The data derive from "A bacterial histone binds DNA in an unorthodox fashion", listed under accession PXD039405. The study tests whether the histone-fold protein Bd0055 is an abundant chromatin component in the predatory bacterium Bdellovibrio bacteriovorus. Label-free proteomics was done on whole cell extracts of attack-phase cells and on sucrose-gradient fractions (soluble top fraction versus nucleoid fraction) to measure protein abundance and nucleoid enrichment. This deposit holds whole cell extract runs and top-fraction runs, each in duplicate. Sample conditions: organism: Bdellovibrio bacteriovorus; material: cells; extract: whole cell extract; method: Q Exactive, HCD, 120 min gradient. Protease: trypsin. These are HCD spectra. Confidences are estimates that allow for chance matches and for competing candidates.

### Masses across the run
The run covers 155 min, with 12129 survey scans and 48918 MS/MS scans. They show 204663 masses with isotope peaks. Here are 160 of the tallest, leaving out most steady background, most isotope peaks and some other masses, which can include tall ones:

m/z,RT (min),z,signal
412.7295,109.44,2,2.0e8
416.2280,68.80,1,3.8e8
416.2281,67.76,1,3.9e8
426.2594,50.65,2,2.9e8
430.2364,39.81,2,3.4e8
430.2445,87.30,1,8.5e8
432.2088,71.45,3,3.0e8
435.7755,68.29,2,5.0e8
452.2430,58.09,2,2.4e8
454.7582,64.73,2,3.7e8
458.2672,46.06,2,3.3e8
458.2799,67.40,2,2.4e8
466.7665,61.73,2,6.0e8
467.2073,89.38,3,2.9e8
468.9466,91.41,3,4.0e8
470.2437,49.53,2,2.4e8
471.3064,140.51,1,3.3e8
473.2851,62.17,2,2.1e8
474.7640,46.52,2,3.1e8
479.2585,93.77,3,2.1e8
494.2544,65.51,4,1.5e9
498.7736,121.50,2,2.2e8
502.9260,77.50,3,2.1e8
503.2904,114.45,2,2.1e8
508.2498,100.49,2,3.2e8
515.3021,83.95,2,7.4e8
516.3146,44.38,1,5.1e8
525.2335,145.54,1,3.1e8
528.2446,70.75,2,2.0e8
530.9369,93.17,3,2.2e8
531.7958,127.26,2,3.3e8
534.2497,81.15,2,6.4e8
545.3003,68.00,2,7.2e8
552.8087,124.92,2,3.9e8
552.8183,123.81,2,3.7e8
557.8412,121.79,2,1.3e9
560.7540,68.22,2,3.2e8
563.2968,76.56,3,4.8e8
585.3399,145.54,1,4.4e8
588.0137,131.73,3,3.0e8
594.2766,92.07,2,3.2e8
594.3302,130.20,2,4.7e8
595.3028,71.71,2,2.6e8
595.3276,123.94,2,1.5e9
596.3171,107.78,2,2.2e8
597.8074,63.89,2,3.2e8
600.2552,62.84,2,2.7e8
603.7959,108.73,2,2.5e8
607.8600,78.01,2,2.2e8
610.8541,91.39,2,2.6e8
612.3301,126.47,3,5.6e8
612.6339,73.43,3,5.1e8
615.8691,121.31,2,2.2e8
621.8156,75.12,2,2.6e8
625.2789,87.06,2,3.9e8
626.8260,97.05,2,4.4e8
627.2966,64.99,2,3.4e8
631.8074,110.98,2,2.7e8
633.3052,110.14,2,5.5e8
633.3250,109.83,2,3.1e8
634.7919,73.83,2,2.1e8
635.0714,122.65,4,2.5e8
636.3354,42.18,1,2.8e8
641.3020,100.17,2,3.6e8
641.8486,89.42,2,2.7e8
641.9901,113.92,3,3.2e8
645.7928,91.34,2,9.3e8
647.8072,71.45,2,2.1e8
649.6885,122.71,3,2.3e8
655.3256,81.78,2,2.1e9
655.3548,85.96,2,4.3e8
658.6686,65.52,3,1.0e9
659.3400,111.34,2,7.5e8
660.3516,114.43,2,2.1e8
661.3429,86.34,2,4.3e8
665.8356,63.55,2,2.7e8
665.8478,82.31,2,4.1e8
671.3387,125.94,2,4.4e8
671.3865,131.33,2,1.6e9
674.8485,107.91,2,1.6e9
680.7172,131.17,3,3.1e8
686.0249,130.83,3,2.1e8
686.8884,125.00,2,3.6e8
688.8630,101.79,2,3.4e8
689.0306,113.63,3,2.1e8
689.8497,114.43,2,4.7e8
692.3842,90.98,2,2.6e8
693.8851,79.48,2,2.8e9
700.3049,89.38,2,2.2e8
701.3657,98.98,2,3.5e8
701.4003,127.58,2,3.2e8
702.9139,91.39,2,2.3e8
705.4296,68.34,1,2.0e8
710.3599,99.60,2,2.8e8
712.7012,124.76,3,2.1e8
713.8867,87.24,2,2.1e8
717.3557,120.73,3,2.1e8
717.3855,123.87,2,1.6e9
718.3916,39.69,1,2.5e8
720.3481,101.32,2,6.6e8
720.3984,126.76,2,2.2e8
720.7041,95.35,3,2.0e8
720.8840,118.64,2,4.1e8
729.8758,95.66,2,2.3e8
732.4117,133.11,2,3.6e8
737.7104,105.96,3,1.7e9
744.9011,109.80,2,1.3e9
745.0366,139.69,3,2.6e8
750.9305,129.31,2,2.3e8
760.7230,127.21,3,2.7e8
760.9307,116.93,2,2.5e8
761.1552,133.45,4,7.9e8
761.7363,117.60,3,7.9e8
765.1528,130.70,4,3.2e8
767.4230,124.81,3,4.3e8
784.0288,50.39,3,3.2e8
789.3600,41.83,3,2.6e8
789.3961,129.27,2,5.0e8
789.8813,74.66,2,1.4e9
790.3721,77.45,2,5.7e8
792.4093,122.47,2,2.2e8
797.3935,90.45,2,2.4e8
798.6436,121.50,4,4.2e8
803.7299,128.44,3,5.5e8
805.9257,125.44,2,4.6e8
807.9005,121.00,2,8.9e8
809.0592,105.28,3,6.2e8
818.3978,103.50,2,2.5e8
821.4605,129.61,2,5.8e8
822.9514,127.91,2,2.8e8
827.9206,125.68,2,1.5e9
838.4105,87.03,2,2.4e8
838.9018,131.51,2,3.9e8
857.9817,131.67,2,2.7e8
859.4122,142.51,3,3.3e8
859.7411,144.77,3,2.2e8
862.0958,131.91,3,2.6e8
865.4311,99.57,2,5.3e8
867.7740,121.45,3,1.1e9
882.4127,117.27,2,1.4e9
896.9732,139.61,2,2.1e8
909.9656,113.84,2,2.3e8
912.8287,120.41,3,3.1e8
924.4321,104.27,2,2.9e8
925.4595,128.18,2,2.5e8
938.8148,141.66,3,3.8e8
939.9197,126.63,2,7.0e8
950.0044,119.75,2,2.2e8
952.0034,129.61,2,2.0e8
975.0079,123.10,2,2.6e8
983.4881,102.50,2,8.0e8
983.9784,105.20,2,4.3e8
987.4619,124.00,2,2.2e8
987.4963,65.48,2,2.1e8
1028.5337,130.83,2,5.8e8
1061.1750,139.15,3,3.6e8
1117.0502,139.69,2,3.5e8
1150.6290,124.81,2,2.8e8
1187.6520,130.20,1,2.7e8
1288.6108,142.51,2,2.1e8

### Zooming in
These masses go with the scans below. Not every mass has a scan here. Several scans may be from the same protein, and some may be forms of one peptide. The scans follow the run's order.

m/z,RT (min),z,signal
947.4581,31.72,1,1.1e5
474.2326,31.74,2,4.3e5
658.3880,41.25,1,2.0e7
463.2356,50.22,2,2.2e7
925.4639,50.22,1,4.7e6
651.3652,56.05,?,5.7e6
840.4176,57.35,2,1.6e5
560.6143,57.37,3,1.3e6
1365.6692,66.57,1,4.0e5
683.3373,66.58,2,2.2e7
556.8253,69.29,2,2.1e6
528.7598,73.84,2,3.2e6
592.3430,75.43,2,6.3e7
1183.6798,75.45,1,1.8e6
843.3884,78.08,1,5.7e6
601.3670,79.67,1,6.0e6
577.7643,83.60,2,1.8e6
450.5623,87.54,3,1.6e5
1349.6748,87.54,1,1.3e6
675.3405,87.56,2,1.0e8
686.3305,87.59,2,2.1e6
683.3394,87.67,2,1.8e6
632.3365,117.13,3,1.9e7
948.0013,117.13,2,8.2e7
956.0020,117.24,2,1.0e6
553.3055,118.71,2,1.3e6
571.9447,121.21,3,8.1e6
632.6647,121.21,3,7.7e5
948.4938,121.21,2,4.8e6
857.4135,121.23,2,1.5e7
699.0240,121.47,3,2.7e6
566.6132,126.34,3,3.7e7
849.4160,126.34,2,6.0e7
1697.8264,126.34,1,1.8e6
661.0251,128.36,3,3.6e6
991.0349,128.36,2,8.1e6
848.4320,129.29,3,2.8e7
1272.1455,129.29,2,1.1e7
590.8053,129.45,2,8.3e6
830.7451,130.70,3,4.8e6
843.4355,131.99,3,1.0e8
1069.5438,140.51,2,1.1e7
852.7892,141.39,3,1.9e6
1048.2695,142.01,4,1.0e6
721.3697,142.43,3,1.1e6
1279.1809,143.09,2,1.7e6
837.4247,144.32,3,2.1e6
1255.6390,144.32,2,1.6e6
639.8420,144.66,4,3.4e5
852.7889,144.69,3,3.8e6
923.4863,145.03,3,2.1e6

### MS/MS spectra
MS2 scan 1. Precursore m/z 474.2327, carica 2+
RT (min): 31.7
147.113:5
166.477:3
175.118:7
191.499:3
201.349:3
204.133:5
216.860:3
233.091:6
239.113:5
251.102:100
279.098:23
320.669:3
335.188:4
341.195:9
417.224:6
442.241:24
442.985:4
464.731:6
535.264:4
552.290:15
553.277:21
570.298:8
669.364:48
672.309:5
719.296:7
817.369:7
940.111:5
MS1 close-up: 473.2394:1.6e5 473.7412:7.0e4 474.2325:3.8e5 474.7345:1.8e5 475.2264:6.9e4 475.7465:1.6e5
Proposed peptides:
1. DYVQTHGK	99%
Source protein: DUF366 domain-containing protein (Bd2230, Q6MKZ6)
Peak annotations:
147.113  y1
204.133  y2
239.113  internal TH
251.102  a2
279.098  b2
335.188  y6^2
341.195  y3
442.241  y4
552.290  y5-18
553.277  y5-17
570.298  y5
669.364  y6

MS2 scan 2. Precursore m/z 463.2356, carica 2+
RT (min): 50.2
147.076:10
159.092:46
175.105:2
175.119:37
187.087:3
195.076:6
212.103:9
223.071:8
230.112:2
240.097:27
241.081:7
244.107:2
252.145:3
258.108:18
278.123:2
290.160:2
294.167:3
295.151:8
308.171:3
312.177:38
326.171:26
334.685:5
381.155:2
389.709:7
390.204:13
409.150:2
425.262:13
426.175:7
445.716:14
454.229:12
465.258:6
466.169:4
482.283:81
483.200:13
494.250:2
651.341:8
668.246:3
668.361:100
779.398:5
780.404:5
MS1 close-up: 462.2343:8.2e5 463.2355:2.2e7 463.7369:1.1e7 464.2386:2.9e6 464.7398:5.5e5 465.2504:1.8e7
Proposed peptides:
1. EQWGIHR	99%
Source protein: ATP synthase subunit beta (atpD, Q6MGM7)
Peak annotations:
159.092  W immonium
175.119  y1
230.112  a2
240.097  b2-18
241.081  b2-17
244.107  internal WG
258.108  b2
294.167  y2-18
295.151  y2-17
308.171  internal GIH
312.177  y2
326.171  y5-17^2
334.685  y5^2
390.204  y6-17^2
425.262  y3
426.175  b3-18
454.229  precursor-18^2
465.258  y4-17
482.283  y4
483.200  b4-18
494.250  internal WGIH
651.341  y5-17
668.361  y5
779.398  y6-17

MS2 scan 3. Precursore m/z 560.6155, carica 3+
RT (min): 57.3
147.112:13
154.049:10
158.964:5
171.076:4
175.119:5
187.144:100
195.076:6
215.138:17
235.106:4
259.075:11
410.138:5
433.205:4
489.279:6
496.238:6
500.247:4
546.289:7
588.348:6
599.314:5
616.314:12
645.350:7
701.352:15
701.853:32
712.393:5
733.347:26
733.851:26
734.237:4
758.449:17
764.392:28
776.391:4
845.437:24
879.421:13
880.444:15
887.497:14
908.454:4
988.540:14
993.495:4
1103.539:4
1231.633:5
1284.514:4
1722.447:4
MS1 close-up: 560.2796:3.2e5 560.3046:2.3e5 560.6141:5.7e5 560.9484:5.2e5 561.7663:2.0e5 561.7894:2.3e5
Proposed peptides:
1. TISM[Oxidation]DQTEGLVRGEK	99%
Source protein: ATP synthase subunit beta (atpD, Q6MGM7)
Peak annotations:
147.112  y1
187.144  a2
215.138  b2
489.279  y4
588.348  y5
616.314  y11^2
701.352  y13-64^2
733.347  y13^2
733.851  y13^2 isotope
758.449  y7
887.497  y8
988.540  y9
1231.633  y11

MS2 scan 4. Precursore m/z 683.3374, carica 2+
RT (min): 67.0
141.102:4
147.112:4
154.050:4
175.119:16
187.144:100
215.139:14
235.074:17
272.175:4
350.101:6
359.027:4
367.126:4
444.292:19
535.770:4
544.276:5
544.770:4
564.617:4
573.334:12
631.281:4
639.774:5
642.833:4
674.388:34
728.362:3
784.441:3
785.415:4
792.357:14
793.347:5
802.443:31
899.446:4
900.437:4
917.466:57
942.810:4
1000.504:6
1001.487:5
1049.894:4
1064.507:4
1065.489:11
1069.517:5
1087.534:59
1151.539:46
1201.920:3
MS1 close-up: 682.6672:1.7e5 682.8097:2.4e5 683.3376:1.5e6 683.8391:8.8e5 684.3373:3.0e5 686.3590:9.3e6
Against scan 3, the neutral mass is about 314.16 Da lighter. Shared peaks include scan 3's b2. Shifted by that mass: that scan's y4 to 175.119 (y1 here), y7 to 444.292 (y4 here), y8 to 573.334 (y5 here), y9 to 674.388 (y6 here), y11 to 917.466 (y8 here).
Proposed peptides:
1. TISM[Oxidation]DQTEGLVR	99%
Source protein: ATP synthase subunit beta (atpD, Q6MGM7)
Peak annotations:
175.119  y1
187.144  a2
215.139  b2
235.074  internal SM[Oxidation]
350.101  internal SM[Oxidation]D
444.292  y4
573.334  y5
674.388  y6
784.441  y7-18
785.415  y7-17
793.347  b7
802.443  y7
899.446  y8-18
900.437  y8-17
917.466  y8
1000.504  y9-64
1064.507  y9
1087.534  y10-64
1151.539  y10

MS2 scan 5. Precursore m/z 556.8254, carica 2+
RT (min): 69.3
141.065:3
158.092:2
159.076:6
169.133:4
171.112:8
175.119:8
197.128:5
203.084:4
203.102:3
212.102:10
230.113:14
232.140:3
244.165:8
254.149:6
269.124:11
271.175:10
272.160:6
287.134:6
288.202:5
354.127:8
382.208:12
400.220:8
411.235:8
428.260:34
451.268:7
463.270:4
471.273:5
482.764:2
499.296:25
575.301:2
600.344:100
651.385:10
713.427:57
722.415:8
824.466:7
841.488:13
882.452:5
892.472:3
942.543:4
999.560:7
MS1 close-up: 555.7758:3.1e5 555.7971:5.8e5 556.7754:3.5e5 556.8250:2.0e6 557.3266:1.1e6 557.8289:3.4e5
Proposed peptides:
1. LGTQITAPVGR	99%
Source protein: ATP synthase subunit beta (atpD, Q6MGM7)
Peak annotations:
141.065  internal GT-18
158.092  y1-17
159.076  internal GT
169.133  internal PV-28
171.112  b2
175.119  y1
197.128  internal PV
212.102  internal TQ-18
230.113  internal TQ
232.140  y2
244.165  a3
254.149  b3-18
269.124  internal GTQ-18
272.160  b3
287.134  internal GTQ
382.208  b4-18
400.220  b4
411.235  y4-17
428.260  y4
499.296  y5
600.344  y6
713.427  y7
824.466  y8-17
841.488  y8
942.543  y9
999.560  y10

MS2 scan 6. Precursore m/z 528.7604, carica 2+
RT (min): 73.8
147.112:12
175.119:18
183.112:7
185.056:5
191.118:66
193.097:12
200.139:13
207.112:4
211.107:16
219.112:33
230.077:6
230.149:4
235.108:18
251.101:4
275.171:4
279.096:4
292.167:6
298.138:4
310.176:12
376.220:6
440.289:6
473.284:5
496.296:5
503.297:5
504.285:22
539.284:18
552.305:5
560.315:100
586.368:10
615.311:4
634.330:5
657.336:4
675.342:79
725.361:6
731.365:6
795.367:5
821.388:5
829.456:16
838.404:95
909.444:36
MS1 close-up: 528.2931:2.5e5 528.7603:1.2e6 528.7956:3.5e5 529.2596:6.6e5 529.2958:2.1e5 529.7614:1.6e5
Proposed peptides:
1. FAYDGSQLR	99%
Source protein: DUF366 domain-containing protein (Bd2230, Q6MKZ6)
Peak annotations:
175.119  y1
191.118  a2
207.112  internal AY-28
219.112  b2
235.108  internal AY
251.101  internal YD-28
279.096  internal YD
503.297  y4
560.315  y5
657.336  y6-18
675.342  y6
838.404  y7
909.444  y8

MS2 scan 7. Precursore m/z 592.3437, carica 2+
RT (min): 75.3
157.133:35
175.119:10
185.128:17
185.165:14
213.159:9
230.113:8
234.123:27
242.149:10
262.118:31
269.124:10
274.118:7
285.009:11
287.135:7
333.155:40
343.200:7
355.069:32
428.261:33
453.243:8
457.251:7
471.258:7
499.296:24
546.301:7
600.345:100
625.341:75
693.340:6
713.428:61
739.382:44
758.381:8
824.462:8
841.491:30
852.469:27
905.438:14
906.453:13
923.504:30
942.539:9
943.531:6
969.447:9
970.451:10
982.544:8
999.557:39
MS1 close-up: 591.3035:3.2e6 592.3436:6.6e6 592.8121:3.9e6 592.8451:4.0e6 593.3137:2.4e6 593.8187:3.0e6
Compared with scan 5, the neutral mass is about 71.04 Da heavier. Recurring here: that scan's y1, y4, y5, y6, y7, y8, y9 and y10. Moved by the same mass: scan 5's b2 to 242.149 (b3 here), b3 to 343.200 (b4 here), b4 to 471.258 (b5 here).
Proposed peptides:
1. ALGTQITAPVGR	99%
Source protein: ATP synthase subunit beta (atpD, Q6MGM7)
Peak annotations:
157.133  a2
175.119  y1
185.128  b2
230.113  internal TQ
242.149  b3
269.124  internal GTQ-18
287.135  internal GTQ
343.200  b4
428.261  y4
453.243  b5-18
471.258  b5
499.296  y5
600.345  y6
713.428  y7
824.462  y8-17
841.491  y8
942.539  y9
999.557  y10

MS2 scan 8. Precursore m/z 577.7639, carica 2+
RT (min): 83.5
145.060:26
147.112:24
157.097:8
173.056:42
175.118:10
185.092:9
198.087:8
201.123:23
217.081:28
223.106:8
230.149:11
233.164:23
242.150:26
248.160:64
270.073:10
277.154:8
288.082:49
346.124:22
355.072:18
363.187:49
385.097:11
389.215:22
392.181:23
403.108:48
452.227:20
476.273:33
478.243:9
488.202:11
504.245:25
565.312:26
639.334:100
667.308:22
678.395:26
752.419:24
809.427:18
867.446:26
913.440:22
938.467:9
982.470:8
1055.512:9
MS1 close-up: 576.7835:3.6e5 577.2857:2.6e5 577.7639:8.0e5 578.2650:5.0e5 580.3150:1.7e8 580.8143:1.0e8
Proposed peptides:
1. DGDDIYLDTK	99%
Source protein: DUF366 domain-containing protein (Bd2230, Q6MKZ6)
Peak annotations:
145.060  a2
147.112  y1
173.056  b2
230.149  y2-18
248.160  y2
270.073  b3-18
277.154  internal IY
288.082  b3
363.187  y3
385.097  b4-18
392.181  internal DIY
403.108  b4
476.273  y4
639.334  y5
752.419  y6
867.446  y7
982.470  y8
Probably co-isolated: TDEMLIYNR, charge 2, m/z 577.78; its peaks: y1 175.118, b2 217.081, b3 346.124, y3 452.227, y4 565.312, y5 678.395

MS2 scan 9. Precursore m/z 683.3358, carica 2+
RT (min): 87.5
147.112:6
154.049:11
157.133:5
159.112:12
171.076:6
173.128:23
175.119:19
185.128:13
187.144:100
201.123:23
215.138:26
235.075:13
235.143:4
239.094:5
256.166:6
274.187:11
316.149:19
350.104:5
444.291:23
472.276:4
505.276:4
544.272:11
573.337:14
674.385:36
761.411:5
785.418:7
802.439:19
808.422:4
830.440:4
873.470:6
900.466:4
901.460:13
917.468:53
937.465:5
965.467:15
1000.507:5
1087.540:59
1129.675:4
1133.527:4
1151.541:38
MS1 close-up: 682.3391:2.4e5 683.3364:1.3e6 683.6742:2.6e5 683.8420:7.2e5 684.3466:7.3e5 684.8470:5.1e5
Same precursor as scan 4, but 21 min later. Shared peaks include that scan's b2, y1, y4, y5, y6, y7, y8 and y10.
Proposed peptides:
1. TISM[Oxidation]DQTEGLVR	99%
Source protein: ATP synthase subunit beta (atpD, Q6MGM7)
Peak annotations:
173.128  internal IS-28
175.119  y1
187.144  a2
201.123  internal IS
215.138  b2
235.075  internal SM[Oxidation]
274.187  y2
350.104  internal SM[Oxidation]D
444.291  y4
573.337  y5
674.385  y6
785.418  y7-17
802.439  y7
917.468  y8
1000.507  y9-64
1087.540  y10-64
1133.527  y10-18
1151.541  y10

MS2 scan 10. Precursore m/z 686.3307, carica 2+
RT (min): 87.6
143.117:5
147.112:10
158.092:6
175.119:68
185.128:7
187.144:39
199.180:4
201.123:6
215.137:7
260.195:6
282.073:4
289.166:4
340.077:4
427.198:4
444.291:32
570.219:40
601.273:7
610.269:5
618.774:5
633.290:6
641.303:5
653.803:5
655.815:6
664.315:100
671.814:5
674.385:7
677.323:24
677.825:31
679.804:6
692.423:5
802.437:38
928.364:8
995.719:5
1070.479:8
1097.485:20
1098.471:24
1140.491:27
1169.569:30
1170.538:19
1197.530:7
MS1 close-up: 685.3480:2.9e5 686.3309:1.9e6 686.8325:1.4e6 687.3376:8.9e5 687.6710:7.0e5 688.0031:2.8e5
Relative to scan 4, the neutral mass is about 5.99 Da heavier. Shared peaks include scan 4's b2, y1, y4, y6 and y7. Moved by the same mass: scan 4's y9 to 1070.479.
Proposed peptides:
1. TISMDQTEGLVR with a sodium ion in place of a proton (+21.982 Da) (unlocalised)	90%
Source protein: ATP synthase subunit beta (atpD, Q6MGM7)
Peak annotations:
158.092  y1-17
175.119  y1
187.144  a2
201.123  internal IS
215.137  b2
444.291  y4
570.219  b5
674.385  y6
677.323  precursor-18^2
677.825  precursor-17^2
802.437  y7
928.364  b8
1070.479  y9
1098.471  b10
1140.491  y10-17
1197.530  b11

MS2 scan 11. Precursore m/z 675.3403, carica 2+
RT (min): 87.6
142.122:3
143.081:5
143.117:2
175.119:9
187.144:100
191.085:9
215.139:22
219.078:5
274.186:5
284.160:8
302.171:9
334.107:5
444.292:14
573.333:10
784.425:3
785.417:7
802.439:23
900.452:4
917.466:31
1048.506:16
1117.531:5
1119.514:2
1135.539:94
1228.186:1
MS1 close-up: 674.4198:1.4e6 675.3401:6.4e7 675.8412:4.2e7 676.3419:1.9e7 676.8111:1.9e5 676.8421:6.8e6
Compared with scan 9, this peptide measures about 15.99 Da lighter. Shared peaks include scan 9's b2, y1, y2, y4, y5, y7 and y8. Moved by the same mass: scan 9's y10 to 1135.539.
Proposed peptides:
1. TISMDQTEGLVR	99%
Source protein: ATP synthase subunit beta (atpD, Q6MGM7)
Peak annotations:
175.119  y1
187.144  a2
191.085  internal SM-28
215.139  b2
219.078  internal SM
274.186  y2
284.160  b3-18
302.171  b3
334.107  internal SMD
444.292  y4
573.333  y5
784.425  y7-18
785.417  y7-17
802.439  y7
917.466  y8
1048.506  y9
1117.531  y10-18
1135.539  y10

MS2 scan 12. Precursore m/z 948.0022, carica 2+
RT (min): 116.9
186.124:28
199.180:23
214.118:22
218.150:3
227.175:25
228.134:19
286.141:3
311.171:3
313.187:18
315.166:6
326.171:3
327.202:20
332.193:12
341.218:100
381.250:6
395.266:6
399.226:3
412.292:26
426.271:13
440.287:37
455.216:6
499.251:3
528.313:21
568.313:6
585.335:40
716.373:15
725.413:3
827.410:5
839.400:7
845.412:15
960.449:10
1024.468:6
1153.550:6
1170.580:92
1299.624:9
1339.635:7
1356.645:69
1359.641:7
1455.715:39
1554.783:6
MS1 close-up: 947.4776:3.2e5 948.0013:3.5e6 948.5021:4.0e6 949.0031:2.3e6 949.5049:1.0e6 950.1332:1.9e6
Proposed peptides:
1. IINVVGEPIDEMGPVNAK	99%
Source protein: ATP synthase subunit beta (atpD, Q6MGM7)
Peak annotations:
186.124  internal NV-28
199.180  a2
214.118  internal NV
218.150  y2
227.175  b2
228.134  internal IN
286.141  internal VGE
311.171  internal PVN
313.187  internal NVV
315.166  y3-17
326.171  internal PID
327.202  internal INV
332.193  y3
341.218  b3
412.292  a4
426.271  internal INVV
440.287  b4
455.216  internal EPID
528.313  y5
568.313  y6-17
585.335  y6
716.373  y7
725.413  b7
827.410  y8-18
845.412  y8
960.449  y9
1153.550  y11-17
1170.580  y11
1299.624  y12
1356.645  y13
1455.715  y14
1554.783  y15

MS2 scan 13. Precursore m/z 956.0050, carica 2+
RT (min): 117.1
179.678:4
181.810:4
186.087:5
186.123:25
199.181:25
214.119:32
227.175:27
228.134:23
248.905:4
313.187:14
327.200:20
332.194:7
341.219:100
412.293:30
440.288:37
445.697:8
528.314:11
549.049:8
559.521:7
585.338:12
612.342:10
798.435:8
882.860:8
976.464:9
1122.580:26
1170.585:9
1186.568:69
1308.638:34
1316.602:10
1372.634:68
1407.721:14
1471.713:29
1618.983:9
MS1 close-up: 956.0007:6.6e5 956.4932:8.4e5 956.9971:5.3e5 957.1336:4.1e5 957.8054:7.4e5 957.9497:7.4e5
Compared with scan 12, the neutral mass is about 16.01 Da heavier. The peaks in common include scan 12's b2, b3, b4, y3, y5 and y6. Moved by the same mass: scan 12's y11 to 1186.568, y13 to 1372.634, y14 to 1471.713.
Proposed peptides:
1. IINVVGEPIDEM[Oxidation]GPVNAK	90%
Source protein: ATP synthase subunit beta (atpD, Q6MGM7)
Peak annotations:
186.087  internal NA
186.123  internal NV-28
199.181  a2
214.119  internal NV
227.175  b2
228.134  internal IN
313.187  internal NVV
332.194  y3
341.219  b3
412.293  a4
440.288  b4
528.314  y5
585.338  y6
1122.580  y11-64
1186.568  y11
1308.638  b12-18
1372.634  y13
1407.721  y14-64
1471.713  y14

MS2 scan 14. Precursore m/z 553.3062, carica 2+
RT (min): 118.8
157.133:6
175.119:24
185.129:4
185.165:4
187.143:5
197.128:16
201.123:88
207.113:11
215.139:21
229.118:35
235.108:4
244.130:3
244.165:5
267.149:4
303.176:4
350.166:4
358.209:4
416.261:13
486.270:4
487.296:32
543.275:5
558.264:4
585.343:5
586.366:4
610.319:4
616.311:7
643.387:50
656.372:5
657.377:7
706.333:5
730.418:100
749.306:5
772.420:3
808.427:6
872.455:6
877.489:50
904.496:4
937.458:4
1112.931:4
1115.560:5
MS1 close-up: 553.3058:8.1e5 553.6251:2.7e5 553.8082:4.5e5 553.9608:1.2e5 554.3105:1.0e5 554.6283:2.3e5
Proposed peptides:
1. DLFSGVALQR	99%
Source protein: DUF366 domain-containing protein (Bd2230, Q6MKZ6)
Peak annotations:
157.133  internal AL-28
175.119  y1
185.129  internal AL
201.123  a2
207.113  internal FS-28
229.118  b2
235.108  internal FS
244.130  internal SGV
303.176  y2
416.261  y3
487.296  y4
586.366  y5
643.387  y6
730.418  y7
877.489  y8

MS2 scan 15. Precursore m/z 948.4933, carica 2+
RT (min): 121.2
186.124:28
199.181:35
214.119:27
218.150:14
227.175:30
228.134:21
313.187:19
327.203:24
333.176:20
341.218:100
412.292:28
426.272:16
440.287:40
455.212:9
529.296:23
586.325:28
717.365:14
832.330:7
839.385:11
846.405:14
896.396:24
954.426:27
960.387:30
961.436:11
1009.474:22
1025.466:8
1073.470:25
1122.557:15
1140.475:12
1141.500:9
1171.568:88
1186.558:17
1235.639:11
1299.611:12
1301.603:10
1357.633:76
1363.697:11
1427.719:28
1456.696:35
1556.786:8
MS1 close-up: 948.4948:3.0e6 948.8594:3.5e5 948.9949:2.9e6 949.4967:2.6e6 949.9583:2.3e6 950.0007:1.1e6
Against scan 12, the neutral mass is about 0.98 Da heavier. Shared peaks include scan 12's b2, b3, b4 and y2. Shifted by that mass: that scan's y3 to 333.176, y5 to 529.296, y6 to 586.325, y7 to 717.365, y8 to 846.405.
Proposed peptides:
1. IINVVGEPIDEMGPVN[Deamidated]AK	99%
Source protein: ATP synthase subunit beta (atpD, Q6MGM7)
Peak annotations:
186.124  internal NV-28
199.181  a2
214.119  internal NV
218.150  y2
227.175  b2
228.134  internal IN
313.187  internal NVV
327.203  internal INV
333.176  y3
341.218  b3
412.292  a4
426.272  internal INVV
440.287  b4
455.212  internal EPID
529.296  y5
586.325  y6
717.365  y7
846.405  y8
961.436  y9
1171.568  y11
1357.633  y13
1456.696  y14

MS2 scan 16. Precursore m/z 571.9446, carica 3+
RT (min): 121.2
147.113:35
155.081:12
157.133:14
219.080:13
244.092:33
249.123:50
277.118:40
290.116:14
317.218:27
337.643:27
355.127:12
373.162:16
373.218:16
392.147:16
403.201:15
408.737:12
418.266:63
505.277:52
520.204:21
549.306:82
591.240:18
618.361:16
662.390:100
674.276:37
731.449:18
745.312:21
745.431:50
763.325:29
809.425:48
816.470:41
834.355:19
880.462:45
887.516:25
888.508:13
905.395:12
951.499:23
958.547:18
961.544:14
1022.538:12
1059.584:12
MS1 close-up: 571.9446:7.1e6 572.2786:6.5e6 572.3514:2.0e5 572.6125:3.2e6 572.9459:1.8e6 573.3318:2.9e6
Proposed peptides:
1. FEDQATAAAM[Oxidation]LMTGIK	99%
Source protein: ATP synthase subunit beta (atpD, Q6MGM7)
Peak annotations:
147.113  y1
219.080  internal AM[Oxidation]
244.092  internal DQ
249.123  a2
277.118  b2
290.116  internal AAM[Oxidation]
317.218  y3
392.147  b3
403.201  internal AAM[Oxidation]L
418.266  y4
520.204  b4
549.306  y5
591.240  b5
662.390  y6
674.276  b6-18
745.312  b7-18
745.431  y7-64
763.325  b7
809.425  y7
834.355  b8
880.462  y8
905.395  b9
951.499  y9
1022.538  y10
1059.584  y11-64

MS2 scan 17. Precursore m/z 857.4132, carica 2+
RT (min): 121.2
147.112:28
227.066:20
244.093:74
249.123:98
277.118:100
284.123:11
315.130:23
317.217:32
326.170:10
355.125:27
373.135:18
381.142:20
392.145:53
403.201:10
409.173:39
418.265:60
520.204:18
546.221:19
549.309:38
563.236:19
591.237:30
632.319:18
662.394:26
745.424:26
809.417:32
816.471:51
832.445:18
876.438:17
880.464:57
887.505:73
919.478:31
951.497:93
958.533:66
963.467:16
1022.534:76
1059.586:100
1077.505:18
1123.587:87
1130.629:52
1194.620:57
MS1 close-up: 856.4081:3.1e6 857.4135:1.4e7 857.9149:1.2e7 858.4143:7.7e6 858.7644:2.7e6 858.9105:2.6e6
Same neutral mass as scan 16, in a different charge state and at about the same time. The peaks in common include that scan's y3, y4, y5, y6, y7, y8, y9 and y10.
Proposed peptides:
1. FEDQATAAAM[Oxidation]LMTGIK	99%
Source protein: ATP synthase subunit beta (atpD, Q6MGM7)
Peak annotations:
147.112  y1
244.093  internal DQ
249.123  a2
277.118  b2
315.130  internal DQA
317.217  y3
355.125  internal EDQ-18
373.135  internal EDQ
392.145  b3
403.201  internal AAM[Oxidation]L
418.265  y4
520.204  b4
549.309  y5
591.237  b5
662.394  y6
745.424  y7-64
809.417  y7
880.464  y8
887.505  y9-64
951.497  y9
958.533  y10-64
1022.534  y10
1059.586  y11-64
1123.587  y11
1130.629  y12-64
1194.620  y12

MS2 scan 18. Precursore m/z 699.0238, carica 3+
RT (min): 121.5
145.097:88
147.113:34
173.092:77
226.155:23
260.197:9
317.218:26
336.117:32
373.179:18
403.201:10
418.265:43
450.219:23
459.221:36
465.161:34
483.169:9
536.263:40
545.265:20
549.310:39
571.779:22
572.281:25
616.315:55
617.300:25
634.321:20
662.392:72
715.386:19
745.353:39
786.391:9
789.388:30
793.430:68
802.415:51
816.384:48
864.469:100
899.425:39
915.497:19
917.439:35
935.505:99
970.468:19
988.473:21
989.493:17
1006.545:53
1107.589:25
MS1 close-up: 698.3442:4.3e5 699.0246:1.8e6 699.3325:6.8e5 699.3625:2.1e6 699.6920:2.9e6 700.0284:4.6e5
Compared with scan 16, this peptide measures about 381.24 Da heavier. The peaks in common include scan 16's y1, y3, y4, y5 and y6.
Proposed peptides:
1. TAPKFEDQATAAAMLMTGIK	99%
Source protein: ATP synthase subunit beta (atpD, Q6MGM7)
Peak annotations:
145.097  a2
147.113  y1
173.092  b2
226.155  internal PK
260.197  y2
317.218  y3
403.201  internal LMTG
418.265  y4
450.219  b8-18^2
459.221  b8^2
536.263  b10-18^2
545.265  b10^2
549.310  y5
571.779  b11-18^2
572.281  b11-18^2 isotope
662.392  y6
745.353  internal PKFEDQ
793.430  y7
864.469  y8
899.425  b8-18
917.439  b8
935.505  y9
970.468  b9-18
988.473  b9
1006.545  y10
1107.589  y11

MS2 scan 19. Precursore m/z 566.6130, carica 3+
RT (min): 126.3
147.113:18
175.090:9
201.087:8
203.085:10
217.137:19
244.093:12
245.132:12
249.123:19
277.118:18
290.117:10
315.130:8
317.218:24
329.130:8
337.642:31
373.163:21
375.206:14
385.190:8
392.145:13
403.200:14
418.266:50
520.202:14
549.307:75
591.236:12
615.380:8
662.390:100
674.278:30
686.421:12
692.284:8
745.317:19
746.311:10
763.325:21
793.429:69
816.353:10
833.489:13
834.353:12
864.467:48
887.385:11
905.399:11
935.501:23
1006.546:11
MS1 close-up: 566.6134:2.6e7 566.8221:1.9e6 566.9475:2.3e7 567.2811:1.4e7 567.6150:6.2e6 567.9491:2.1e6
Relative to scan 17, the neutral mass is about 15.99 Da lighter. Recurring here: that scan's b3, b4, b5, y1, y3, y4, y5 and y6. Shifted by that mass: that scan's y7 to 793.429, y8 to 864.467, y9 to 935.501, y10 to 1006.546.
Proposed peptides:
1. FEDQATAAAMLMTGIK	99%
Source protein: ATP synthase subunit beta (atpD, Q6MGM7)
Peak annotations:
147.113  y1
175.090  internal AM-28
203.085  internal AM
217.137  internal ML-28
244.093  internal DQ
245.132  internal ML
249.123  a2
277.118  b2
290.117  internal MTG
315.130  internal DQA
317.218  y3
392.145  b3
403.200  internal LMTG
418.266  y4
520.202  b4
549.307  y5
591.236  b5
662.390  y6
674.278  b6-18
692.284  b6
745.317  b7-18
763.325  b7
793.429  y7
816.353  b8-18
834.353  b8
864.467  y8
887.385  b9-18
905.399  b9
935.501  y9
1006.546  y10

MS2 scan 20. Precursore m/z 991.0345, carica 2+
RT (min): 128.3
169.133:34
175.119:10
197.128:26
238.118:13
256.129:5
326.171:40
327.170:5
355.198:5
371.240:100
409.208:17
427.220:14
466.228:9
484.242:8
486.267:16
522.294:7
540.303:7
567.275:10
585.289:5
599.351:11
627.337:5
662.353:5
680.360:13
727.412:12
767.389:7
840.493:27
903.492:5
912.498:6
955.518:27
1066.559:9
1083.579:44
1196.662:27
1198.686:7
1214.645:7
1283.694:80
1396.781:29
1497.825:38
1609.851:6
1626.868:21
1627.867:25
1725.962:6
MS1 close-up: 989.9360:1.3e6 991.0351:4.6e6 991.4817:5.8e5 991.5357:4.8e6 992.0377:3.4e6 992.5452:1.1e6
Proposed peptides:
1. GTPVETLSLQDLQLDPVR	99%
Source protein: DUF366 domain-containing protein (Bd2230, Q6MKZ6)
Peak annotations:
169.133  internal PV-28
175.119  y1
197.128  internal PV
238.118  b3-18
256.129  b3
326.171  internal PVE
355.198  b4
371.240  y3
427.220  internal TPVE
466.228  b5-18
484.242  b5
486.267  y4
540.303  internal PVETL
567.275  b6-18
585.289  b6
599.351  y5
627.337  internal PVETLS
680.360  b7-18
727.412  y6
767.389  b8-18
840.493  y7
903.492  y16-17^2
955.518  y8
1066.559  y9-17
1083.579  y9
1196.662  y10
1283.694  y11
1396.781  y12
1497.825  y13
1609.851  y14-17
1626.868  y14
1627.867  y14 isotope

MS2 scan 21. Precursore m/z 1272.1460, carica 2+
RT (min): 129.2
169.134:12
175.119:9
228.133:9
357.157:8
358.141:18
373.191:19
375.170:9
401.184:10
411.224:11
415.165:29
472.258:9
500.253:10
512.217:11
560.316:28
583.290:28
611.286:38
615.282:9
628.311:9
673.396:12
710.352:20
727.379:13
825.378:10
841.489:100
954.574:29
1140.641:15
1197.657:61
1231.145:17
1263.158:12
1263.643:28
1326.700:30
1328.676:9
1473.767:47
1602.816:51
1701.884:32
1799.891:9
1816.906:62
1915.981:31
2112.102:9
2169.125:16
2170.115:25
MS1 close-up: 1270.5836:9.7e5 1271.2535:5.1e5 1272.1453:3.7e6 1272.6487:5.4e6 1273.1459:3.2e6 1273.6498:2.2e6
Proposed peptides:
1. QVM[Oxidation]GPVVDVEFEGGELPAINSALR	99%
Source protein: ATP synthase subunit beta (atpD, Q6MGM7)
Peak annotations:
175.119  y1
228.133  b2
357.157  b3-18
358.141  b3-17
375.170  b3
401.184  internal VM[Oxidation]GP
411.224  internal PVVD
415.165  b4-17
512.217  b5-17
560.316  y5
611.286  b6-17
628.311  b6
673.396  y6
710.352  b7-17
727.379  b7
825.378  b8-17
841.489  y8
954.574  y9
1140.641  y11
1197.657  y12
1326.700  y13
1473.767  y14
1602.816  y15
1701.884  y16
1799.891  y17-17
1816.906  y17
1915.981  y18
2112.102  y20
2169.125  y21
2170.115  y21 isotope

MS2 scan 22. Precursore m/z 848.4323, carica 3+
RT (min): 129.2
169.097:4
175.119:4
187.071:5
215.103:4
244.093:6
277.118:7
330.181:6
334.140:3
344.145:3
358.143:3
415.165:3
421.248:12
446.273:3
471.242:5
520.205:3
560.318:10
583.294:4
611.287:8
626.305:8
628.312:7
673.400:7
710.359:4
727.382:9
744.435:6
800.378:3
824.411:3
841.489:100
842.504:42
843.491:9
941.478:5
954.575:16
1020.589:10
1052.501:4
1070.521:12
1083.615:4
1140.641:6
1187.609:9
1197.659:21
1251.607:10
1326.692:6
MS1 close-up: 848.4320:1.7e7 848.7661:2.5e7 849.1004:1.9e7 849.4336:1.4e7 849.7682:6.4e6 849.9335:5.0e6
Same neutral mass as scan 21, at another charge and at about the same time. The peaks in common include scan 21's y1, y5, y6, y8, y9, y11, y12 and y13.
Proposed peptides:
1. QVM[Oxidation]GPVVDVEFEGGELPAINSALR	99%
Source protein: ATP synthase subunit beta (atpD, Q6MGM7)
Peak annotations:
169.097  internal PA
175.119  y1
187.071  internal EG
215.103  internal VD
244.093  internal EGG
277.118  internal EF
334.140  internal FEG
344.145  internal DVE
358.143  b3-17
415.165  b4-17
421.248  y8^2
446.273  y4
560.318  y5
611.287  b6-17
628.312  b6
673.400  y6
710.359  b7-17
727.382  b7
744.435  y7
841.489  y8
941.478  b9
954.575  y9
1052.501  b10-18
1070.521  b10
1083.615  y10
1140.641  y11
1197.659  y12
1326.692  y13

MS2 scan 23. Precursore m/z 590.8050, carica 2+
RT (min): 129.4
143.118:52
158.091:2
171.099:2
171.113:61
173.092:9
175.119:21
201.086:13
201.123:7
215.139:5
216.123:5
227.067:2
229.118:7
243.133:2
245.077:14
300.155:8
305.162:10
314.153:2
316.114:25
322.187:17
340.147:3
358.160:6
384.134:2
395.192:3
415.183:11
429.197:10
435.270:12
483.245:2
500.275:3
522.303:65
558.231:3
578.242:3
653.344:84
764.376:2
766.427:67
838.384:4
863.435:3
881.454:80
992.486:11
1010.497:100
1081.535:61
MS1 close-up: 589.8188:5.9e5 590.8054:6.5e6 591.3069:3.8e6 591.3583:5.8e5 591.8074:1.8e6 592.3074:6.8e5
Proposed peptides:
1. VAEDLMSLFR	99%
Source protein: DUF366 domain-containing protein (Bd2230, Q6MKZ6)
Peak annotations:
143.118  a2
158.091  y1-17
171.113  b2
173.092  internal AE-28
175.119  y1
201.086  internal AE
201.123  internal SL
227.067  internal ED-18
229.118  internal DL
245.077  internal ED
300.155  b3
305.162  y2-17
316.114  internal AED
322.187  y2
340.147  internal EDL-18
358.160  internal EDL
415.183  b4
429.197  internal AEDL
435.270  y3
522.303  y4
653.344  y5
766.427  y6
881.454  y7
992.486  y8-18
1010.497  y8
1081.535  y9

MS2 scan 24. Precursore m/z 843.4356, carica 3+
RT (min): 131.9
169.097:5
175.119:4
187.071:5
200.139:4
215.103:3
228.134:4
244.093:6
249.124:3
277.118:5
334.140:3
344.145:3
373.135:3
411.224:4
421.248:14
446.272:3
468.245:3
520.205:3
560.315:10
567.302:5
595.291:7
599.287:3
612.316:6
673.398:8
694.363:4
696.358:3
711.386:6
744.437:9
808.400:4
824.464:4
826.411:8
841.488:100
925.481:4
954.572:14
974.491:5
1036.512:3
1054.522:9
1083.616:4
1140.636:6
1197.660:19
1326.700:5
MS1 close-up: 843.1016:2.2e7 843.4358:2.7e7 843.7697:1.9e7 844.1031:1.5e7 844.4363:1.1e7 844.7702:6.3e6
Proposed peptides:
1. QVMGPVVDVEFEGGELPAINSALR as its M+1 isotope	99%
Source protein: ATP synthase subunit beta (atpD, Q6MGM7)
Peak annotations:
169.097  internal PA
175.119  y1
187.071  internal EG
200.139  a2
215.103  internal VD
228.134  b2
244.093  internal EGG
249.124  internal EF-28
277.118  internal EF
334.140  internal FEG
344.145  internal DVE
373.135  internal EGGE
411.224  internal PVVD
421.248  y8^2
446.272  y4
560.315  y5
595.291  b6-17
612.316  b6
673.398  y6
694.363  b7-17
711.386  b7
744.437  y7
808.400  b8-18
824.464  y8-17
826.411  b8
841.488  y8
925.481  b9
954.572  y9
1036.512  b10-18
1054.522  b10
1083.616  y10
1140.636  y11
1197.660  y12
1326.700  y13

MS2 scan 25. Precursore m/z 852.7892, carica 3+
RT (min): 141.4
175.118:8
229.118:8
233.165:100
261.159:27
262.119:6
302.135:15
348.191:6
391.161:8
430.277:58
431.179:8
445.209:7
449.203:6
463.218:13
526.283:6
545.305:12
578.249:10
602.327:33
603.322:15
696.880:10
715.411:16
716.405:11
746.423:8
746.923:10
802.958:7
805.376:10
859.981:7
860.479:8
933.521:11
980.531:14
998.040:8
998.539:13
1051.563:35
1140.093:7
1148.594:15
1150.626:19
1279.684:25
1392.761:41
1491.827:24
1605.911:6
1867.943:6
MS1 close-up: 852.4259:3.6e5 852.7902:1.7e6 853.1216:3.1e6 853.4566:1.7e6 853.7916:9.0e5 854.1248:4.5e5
Proposed peptides:
1. FISDVEFNLVLEVAQHLGDGVVR	99%
Source protein: ATP synthase subunit beta (atpD, Q6MGM7)
Peak annotations:
175.118  y1
229.118  internal VE
233.165  a2
261.159  b2
262.119  internal FN
302.135  internal SDV
348.191  b3
391.161  internal EFN
430.277  y4
431.179  internal SDVE
445.209  b4-18
463.218  b4
526.283  y10^2
545.305  y5
602.327  y6
696.880  y13^2
715.411  y7
746.423  y14^2
746.923  y14^2 isotope
802.958  y15^2
859.981  y16^2
860.479  y16^2 isotope
933.521  y17^2
980.531  y9
998.040  y18^2
998.539  y18^2 isotope
1051.563  y10
1140.093  y21-17^2
1148.594  y21^2
1150.626  y11
1279.684  y12
1392.761  y13
1491.827  y14

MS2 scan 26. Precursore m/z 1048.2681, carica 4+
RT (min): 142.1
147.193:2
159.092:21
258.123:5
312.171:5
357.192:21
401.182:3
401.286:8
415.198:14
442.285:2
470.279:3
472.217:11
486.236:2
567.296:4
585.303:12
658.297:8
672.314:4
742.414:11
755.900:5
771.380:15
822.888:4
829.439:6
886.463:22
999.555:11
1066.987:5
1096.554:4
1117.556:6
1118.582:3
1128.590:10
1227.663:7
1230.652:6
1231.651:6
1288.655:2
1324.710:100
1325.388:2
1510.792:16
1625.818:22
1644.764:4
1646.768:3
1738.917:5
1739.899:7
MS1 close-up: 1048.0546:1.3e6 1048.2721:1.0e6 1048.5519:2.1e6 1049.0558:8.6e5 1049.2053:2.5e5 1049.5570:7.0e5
Proposed peptides:
1. SLFAYLDHGILGPSIVSWVGAC[Carbamidomethyl]SIPFDHMVDGEDLLEK as its M+2 isotope	60%
Source protein: DUF366 domain-containing protein (Bd2230, Q6MKZ6), if the peptide is right
Peak annotations:
159.092  W immonium
822.888  y14^2
1066.987  y19^2
1117.556  b10
1230.652  b11
1231.651  b11 isotope
1644.764  y14

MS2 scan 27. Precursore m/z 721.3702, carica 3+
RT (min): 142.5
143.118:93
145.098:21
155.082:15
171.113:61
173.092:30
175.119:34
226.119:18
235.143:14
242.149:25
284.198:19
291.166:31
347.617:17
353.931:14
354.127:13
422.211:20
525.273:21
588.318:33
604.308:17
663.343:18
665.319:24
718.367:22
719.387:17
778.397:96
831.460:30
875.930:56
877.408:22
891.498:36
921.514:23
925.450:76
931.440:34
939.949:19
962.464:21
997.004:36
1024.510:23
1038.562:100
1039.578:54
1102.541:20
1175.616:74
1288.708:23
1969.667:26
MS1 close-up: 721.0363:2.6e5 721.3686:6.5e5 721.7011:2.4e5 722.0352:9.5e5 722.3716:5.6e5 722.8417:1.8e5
Proposed peptides:
1. AVIQSDEMLHFIIEVFDR	99%
Source protein: DUF366 domain-containing protein (Bd2230, Q6MKZ6)
Peak annotations:
143.118  a2
171.113  b2
175.119  y1
242.149  internal IQ
284.198  b3
588.318  y9^2
665.319  y5
778.397  y6
875.930  y14^2
891.498  y7
931.440  y15-17^2
939.949  y15^2
1038.562  y8
1175.616  y9
1288.708  y10

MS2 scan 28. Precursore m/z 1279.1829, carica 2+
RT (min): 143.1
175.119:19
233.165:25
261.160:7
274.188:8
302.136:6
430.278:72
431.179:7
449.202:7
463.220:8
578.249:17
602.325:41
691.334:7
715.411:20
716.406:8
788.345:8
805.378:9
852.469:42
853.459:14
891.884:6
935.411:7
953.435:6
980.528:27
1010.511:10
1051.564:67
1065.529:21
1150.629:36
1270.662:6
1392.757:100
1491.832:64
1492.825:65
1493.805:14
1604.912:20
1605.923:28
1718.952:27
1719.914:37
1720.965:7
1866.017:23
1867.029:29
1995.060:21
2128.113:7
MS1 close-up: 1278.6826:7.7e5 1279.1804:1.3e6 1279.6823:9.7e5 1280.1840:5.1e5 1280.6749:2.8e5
Proposed peptides:
1. FISDVEFNLVLEVAQHLGDGVVR as its M+1 isotope	99%
Source protein: ATP synthase subunit beta (atpD, Q6MGM7)
Peak annotations:
175.119  y1
233.165  a2
261.160  b2
274.188  y2
302.136  internal SDV
430.278  y4
431.179  internal SDVE
463.220  b4
602.325  y6
691.334  b6
715.411  y7
852.469  y8
935.411  b8-17
980.528  y9
1051.564  y10
1065.529  b9
1150.629  y11
1392.757  y13
1491.832  y14
1492.825  y14 isotope
1604.912  y15
1605.923  y15 isotope
1718.952  y16
1866.017  y17
1867.029  y17 isotope
1995.060  y18

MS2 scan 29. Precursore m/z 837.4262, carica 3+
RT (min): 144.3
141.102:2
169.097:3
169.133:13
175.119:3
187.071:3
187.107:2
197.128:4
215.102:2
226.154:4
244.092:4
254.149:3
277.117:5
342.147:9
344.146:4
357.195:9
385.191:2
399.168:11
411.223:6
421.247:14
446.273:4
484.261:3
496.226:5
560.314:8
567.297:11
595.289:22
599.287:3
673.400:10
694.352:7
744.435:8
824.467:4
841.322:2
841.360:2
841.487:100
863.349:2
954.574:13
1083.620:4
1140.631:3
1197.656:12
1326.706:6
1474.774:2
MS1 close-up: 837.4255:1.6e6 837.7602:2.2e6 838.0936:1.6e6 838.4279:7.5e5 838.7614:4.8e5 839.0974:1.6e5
Relative to scan 22, this peptide measures about 33.02 Da lighter. Shared peaks include scan 22's y7, y8, y8^2, y9, y10, y11, y12 and y13. Moved by the same mass: that scan's b6 to 595.289, b7 to 694.352.
Proposed peptides:
1. [Gln->pyro-Glu]-QVMGPVVDVEFEGGELPAINSALR	99%
Source protein: ATP synthase subunit beta (atpD, Q6MGM7)
Peak annotations:
141.102  internal PA-28
169.097  internal PA
169.133  internal PV-28
175.119  y1
187.071  internal EG
187.107  internal VD-28
197.128  internal PV
215.102  internal VD
244.092  internal EGG
254.149  internal GPV
277.117  internal EF
342.147  b3
344.146  internal DVE
385.191  internal VMGP
399.168  b4
411.223  internal PVVD
421.247  y8^2
446.273  y4
496.226  b5
560.314  y5
567.297  a6
595.289  b6
673.400  y6
694.352  b7
744.435  y7
824.467  y8-17
841.487  y8
954.574  y9
1083.620  y10
1140.631  y11
1197.656  y12
1326.706  y13

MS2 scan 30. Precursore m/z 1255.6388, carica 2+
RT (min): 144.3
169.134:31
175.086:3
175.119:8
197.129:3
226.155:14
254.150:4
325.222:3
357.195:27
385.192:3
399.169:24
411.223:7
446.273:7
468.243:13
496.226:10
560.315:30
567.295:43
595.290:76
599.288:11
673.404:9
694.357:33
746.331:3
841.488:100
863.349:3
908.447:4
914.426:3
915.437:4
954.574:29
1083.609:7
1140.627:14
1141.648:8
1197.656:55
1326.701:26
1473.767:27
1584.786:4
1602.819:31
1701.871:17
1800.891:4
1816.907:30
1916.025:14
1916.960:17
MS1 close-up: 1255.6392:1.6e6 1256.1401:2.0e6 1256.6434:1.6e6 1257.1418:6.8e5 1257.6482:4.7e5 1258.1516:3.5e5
Same neutral mass as scan 29, in a different charge state and at about the same time. The peaks in common include that scan's y5, y6, y8, y9, y10, y11, y12 and y13.
Proposed peptides:
1. [Gln->pyro-Glu]-QVMGPVVDVEFEGGELPAINSALR	99%
Source protein: ATP synthase subunit beta (atpD, Q6MGM7)
Peak annotations:
169.134  internal PV-28
175.119  y1
197.129  internal PV
254.150  internal GPV
385.192  internal VMGP
399.169  b4
411.223  internal PVVD
446.273  y4
496.226  b5
560.315  y5
567.295  a6
595.290  b6
673.404  y6
694.357  b7
841.488  y8
908.447  b9
954.574  y9
1083.609  y10
1140.627  y11
1197.656  y12
1326.701  y13
1473.767  y14
1584.786  y15-18
1602.819  y15
1701.871  y16
1816.907  y17

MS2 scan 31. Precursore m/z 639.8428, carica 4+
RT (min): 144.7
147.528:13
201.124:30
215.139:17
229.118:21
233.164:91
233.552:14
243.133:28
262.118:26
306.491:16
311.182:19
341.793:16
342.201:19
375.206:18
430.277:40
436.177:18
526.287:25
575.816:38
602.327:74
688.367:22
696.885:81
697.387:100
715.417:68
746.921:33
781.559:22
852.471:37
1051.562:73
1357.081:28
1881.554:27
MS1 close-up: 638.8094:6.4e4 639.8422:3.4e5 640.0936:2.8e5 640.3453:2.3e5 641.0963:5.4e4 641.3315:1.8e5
Same neutral mass as scan 25, at another charge, but 3 min later. The peaks in common include scan 25's y4, y6, y7, y10, y10^2 and y13^2.
Proposed peptides:
1. FISDVEFNLVLEVAQHLGDGVVR	90%
Source protein: ATP synthase subunit beta (atpD, Q6MGM7)
Peak annotations:
201.124  internal IS
215.139  internal LE-28
229.118  internal VE
233.164  a2
243.133  internal LE
262.118  internal FN
342.201  internal VLE
375.206  internal FNL
430.277  y4
526.287  y10^2
575.816  y11^2
602.327  y6
688.367  y13-17^2
696.885  y13^2
697.387  y13^2 isotope
715.417  y7
852.471  y8
1051.562  y10

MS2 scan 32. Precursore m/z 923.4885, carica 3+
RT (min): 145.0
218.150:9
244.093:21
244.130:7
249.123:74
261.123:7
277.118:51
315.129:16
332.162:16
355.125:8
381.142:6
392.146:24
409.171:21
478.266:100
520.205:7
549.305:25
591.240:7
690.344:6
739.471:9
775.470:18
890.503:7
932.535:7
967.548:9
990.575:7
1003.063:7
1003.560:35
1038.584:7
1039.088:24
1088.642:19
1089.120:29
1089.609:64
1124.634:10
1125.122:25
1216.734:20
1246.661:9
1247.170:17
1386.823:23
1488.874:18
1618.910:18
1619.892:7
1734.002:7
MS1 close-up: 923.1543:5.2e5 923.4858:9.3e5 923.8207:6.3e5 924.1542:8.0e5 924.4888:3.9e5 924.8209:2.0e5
Proposed peptides:
1. FEDQATAAAMLMTGIKVVDLLAPYAK as its M+1 isotope	99%
Source protein: ATP synthase subunit beta (atpD, Q6MGM7)
Peak annotations:
218.150  y2
244.093  internal DQ
244.130  internal ATA
249.123  a2
261.123  internal PY
277.118  b2
315.129  internal DQA
332.162  internal APY
392.146  b3
478.266  y4
520.205  b4
549.305  y5
591.240  b5
775.470  y7
890.503  y8
967.548  y18^2
1003.063  y19^2
1003.560  y19^2 isotope
1038.584  y20^2
1039.088  y20^2 isotope
1088.642  y10
1089.120  y21^2
1124.634  y22^2
1216.734  y11
1386.823  y13
1618.910  y15

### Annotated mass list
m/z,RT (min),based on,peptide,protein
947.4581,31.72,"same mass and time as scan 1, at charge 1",DYVQTHGK,DUF366 domain-containing protein (Q6MKZ6)
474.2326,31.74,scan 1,DYVQTHGK,DUF366 domain-containing protein (Q6MKZ6)
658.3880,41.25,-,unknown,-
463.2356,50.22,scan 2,EQWGIHR,atpD
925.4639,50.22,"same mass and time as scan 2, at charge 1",EQWGIHR,atpD
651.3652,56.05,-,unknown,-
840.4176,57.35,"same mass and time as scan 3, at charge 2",TISM[Oxidation]DQTEGLVRGEK,atpD
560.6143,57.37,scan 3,TISM[Oxidation]DQTEGLVRGEK,atpD
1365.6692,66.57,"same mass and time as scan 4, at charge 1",TISM[Oxidation]DQTEGLVR,atpD
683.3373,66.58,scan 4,TISM[Oxidation]DQTEGLVR,atpD
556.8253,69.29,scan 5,LGTQITAPVGR,atpD
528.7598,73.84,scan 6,FAYDGSQLR,DUF366 domain-containing protein (Q6MKZ6)
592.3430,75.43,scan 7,ALGTQITAPVGR,atpD
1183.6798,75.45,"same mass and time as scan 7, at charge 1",ALGTQITAPVGR,atpD
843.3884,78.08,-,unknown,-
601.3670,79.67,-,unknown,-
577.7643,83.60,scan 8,DGDDIYLDTK,DUF366 domain-containing protein (Q6MKZ6)
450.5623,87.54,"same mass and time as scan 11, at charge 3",TISMDQTEGLVR,atpD
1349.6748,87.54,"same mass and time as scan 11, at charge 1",TISMDQTEGLVR,atpD
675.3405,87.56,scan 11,TISMDQTEGLVR,atpD
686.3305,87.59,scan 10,TISMDQTEGLVR with a sodium ion in place of a proton (+21.982 Da) (unlocalised),atpD
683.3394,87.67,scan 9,TISM[Oxidation]DQTEGLVR,atpD
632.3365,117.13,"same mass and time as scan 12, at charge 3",IINVVGEPIDEMGPVNAK,atpD
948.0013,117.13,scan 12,IINVVGEPIDEMGPVNAK,atpD
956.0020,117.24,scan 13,IINVVGEPIDEM[Oxidation]GPVNAK,atpD
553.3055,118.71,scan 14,DLFSGVALQR,DUF366 domain-containing protein (Q6MKZ6)
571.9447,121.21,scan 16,FEDQATAAAM[Oxidation]LMTGIK,atpD
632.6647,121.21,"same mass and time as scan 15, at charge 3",IINVVGEPIDEMGPVN[Deamidated]AK,atpD
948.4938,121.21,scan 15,IINVVGEPIDEMGPVN[Deamidated]AK,atpD
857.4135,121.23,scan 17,FEDQATAAAM[Oxidation]LMTGIK,atpD
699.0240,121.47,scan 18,TAPKFEDQATAAAMLMTGIK,atpD
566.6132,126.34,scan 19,FEDQATAAAMLMTGIK,atpD
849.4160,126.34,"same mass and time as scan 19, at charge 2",FEDQATAAAMLMTGIK,atpD
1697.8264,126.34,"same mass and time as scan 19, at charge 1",FEDQATAAAMLMTGIK,atpD
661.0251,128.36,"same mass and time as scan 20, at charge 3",GTPVETLSLQDLQLDPVR,DUF366 domain-containing protein (Q6MKZ6)
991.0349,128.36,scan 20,GTPVETLSLQDLQLDPVR,DUF366 domain-containing protein (Q6MKZ6)
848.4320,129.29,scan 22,QVM[Oxidation]GPVVDVEFEGGELPAINSALR,atpD
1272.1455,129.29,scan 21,QVM[Oxidation]GPVVDVEFEGGELPAINSALR,atpD
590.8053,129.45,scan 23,VAEDLMSLFR,DUF366 domain-containing protein (Q6MKZ6)
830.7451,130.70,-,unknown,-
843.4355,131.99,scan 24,QVMGPVVDVEFEGGELPAINSALR as its M+1 isotope,atpD
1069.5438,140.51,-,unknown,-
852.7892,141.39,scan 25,FISDVEFNLVLEVAQHLGDGVVR,atpD
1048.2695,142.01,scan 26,SLFAYLDHGILGPSIVSWVGAC[Carbamidomethyl]SIPFDHMVDGEDLLEK as its M+2 isotope (uncertain),"DUF366 domain-containing protein (Q6MKZ6), if the peptide is right"
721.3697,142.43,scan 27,AVIQSDEMLHFIIEVFDR,DUF366 domain-containing protein (Q6MKZ6)
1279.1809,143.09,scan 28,FISDVEFNLVLEVAQHLGDGVVR as its M+1 isotope,atpD
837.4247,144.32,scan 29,[Gln->pyro-Glu]-QVMGPVVDVEFEGGELPAINSALR,atpD
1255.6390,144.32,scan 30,[Gln->pyro-Glu]-QVMGPVVDVEFEGGELPAINSALR,atpD
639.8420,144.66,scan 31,FISDVEFNLVLEVAQHLGDGVVR,atpD
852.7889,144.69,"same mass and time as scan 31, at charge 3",FISDVEFNLVLEVAQHLGDGVVR,atpD
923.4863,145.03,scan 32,FEDQATAAAMLMTGIKVVDLLAPYAK as its M+1 isotope,atpD

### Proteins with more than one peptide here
- Scans 1, 6, 8, 14, 20, 23 and 27: 7 peptides of DUF366 domain-containing protein (Bd2230, Q6MKZ6). These scans cover residues 12-20, 59-86, 94-101, 112-121 and 147-174 of its 191 residues. Scan 26 may belong here too.
- Scans 2, 3, 4, 5, 7, 9, 10, 11, 12, 13, 15, 16, 17, 18, 19, 21, 22, 24, 25, 28, 29, 30, 31 and 32: 11 peptides of ATP synthase subunit beta (atpD, Q6MGM7). These scans cover residues 8-31, 36-73, 76-87 and 93-147 of its 468 residues.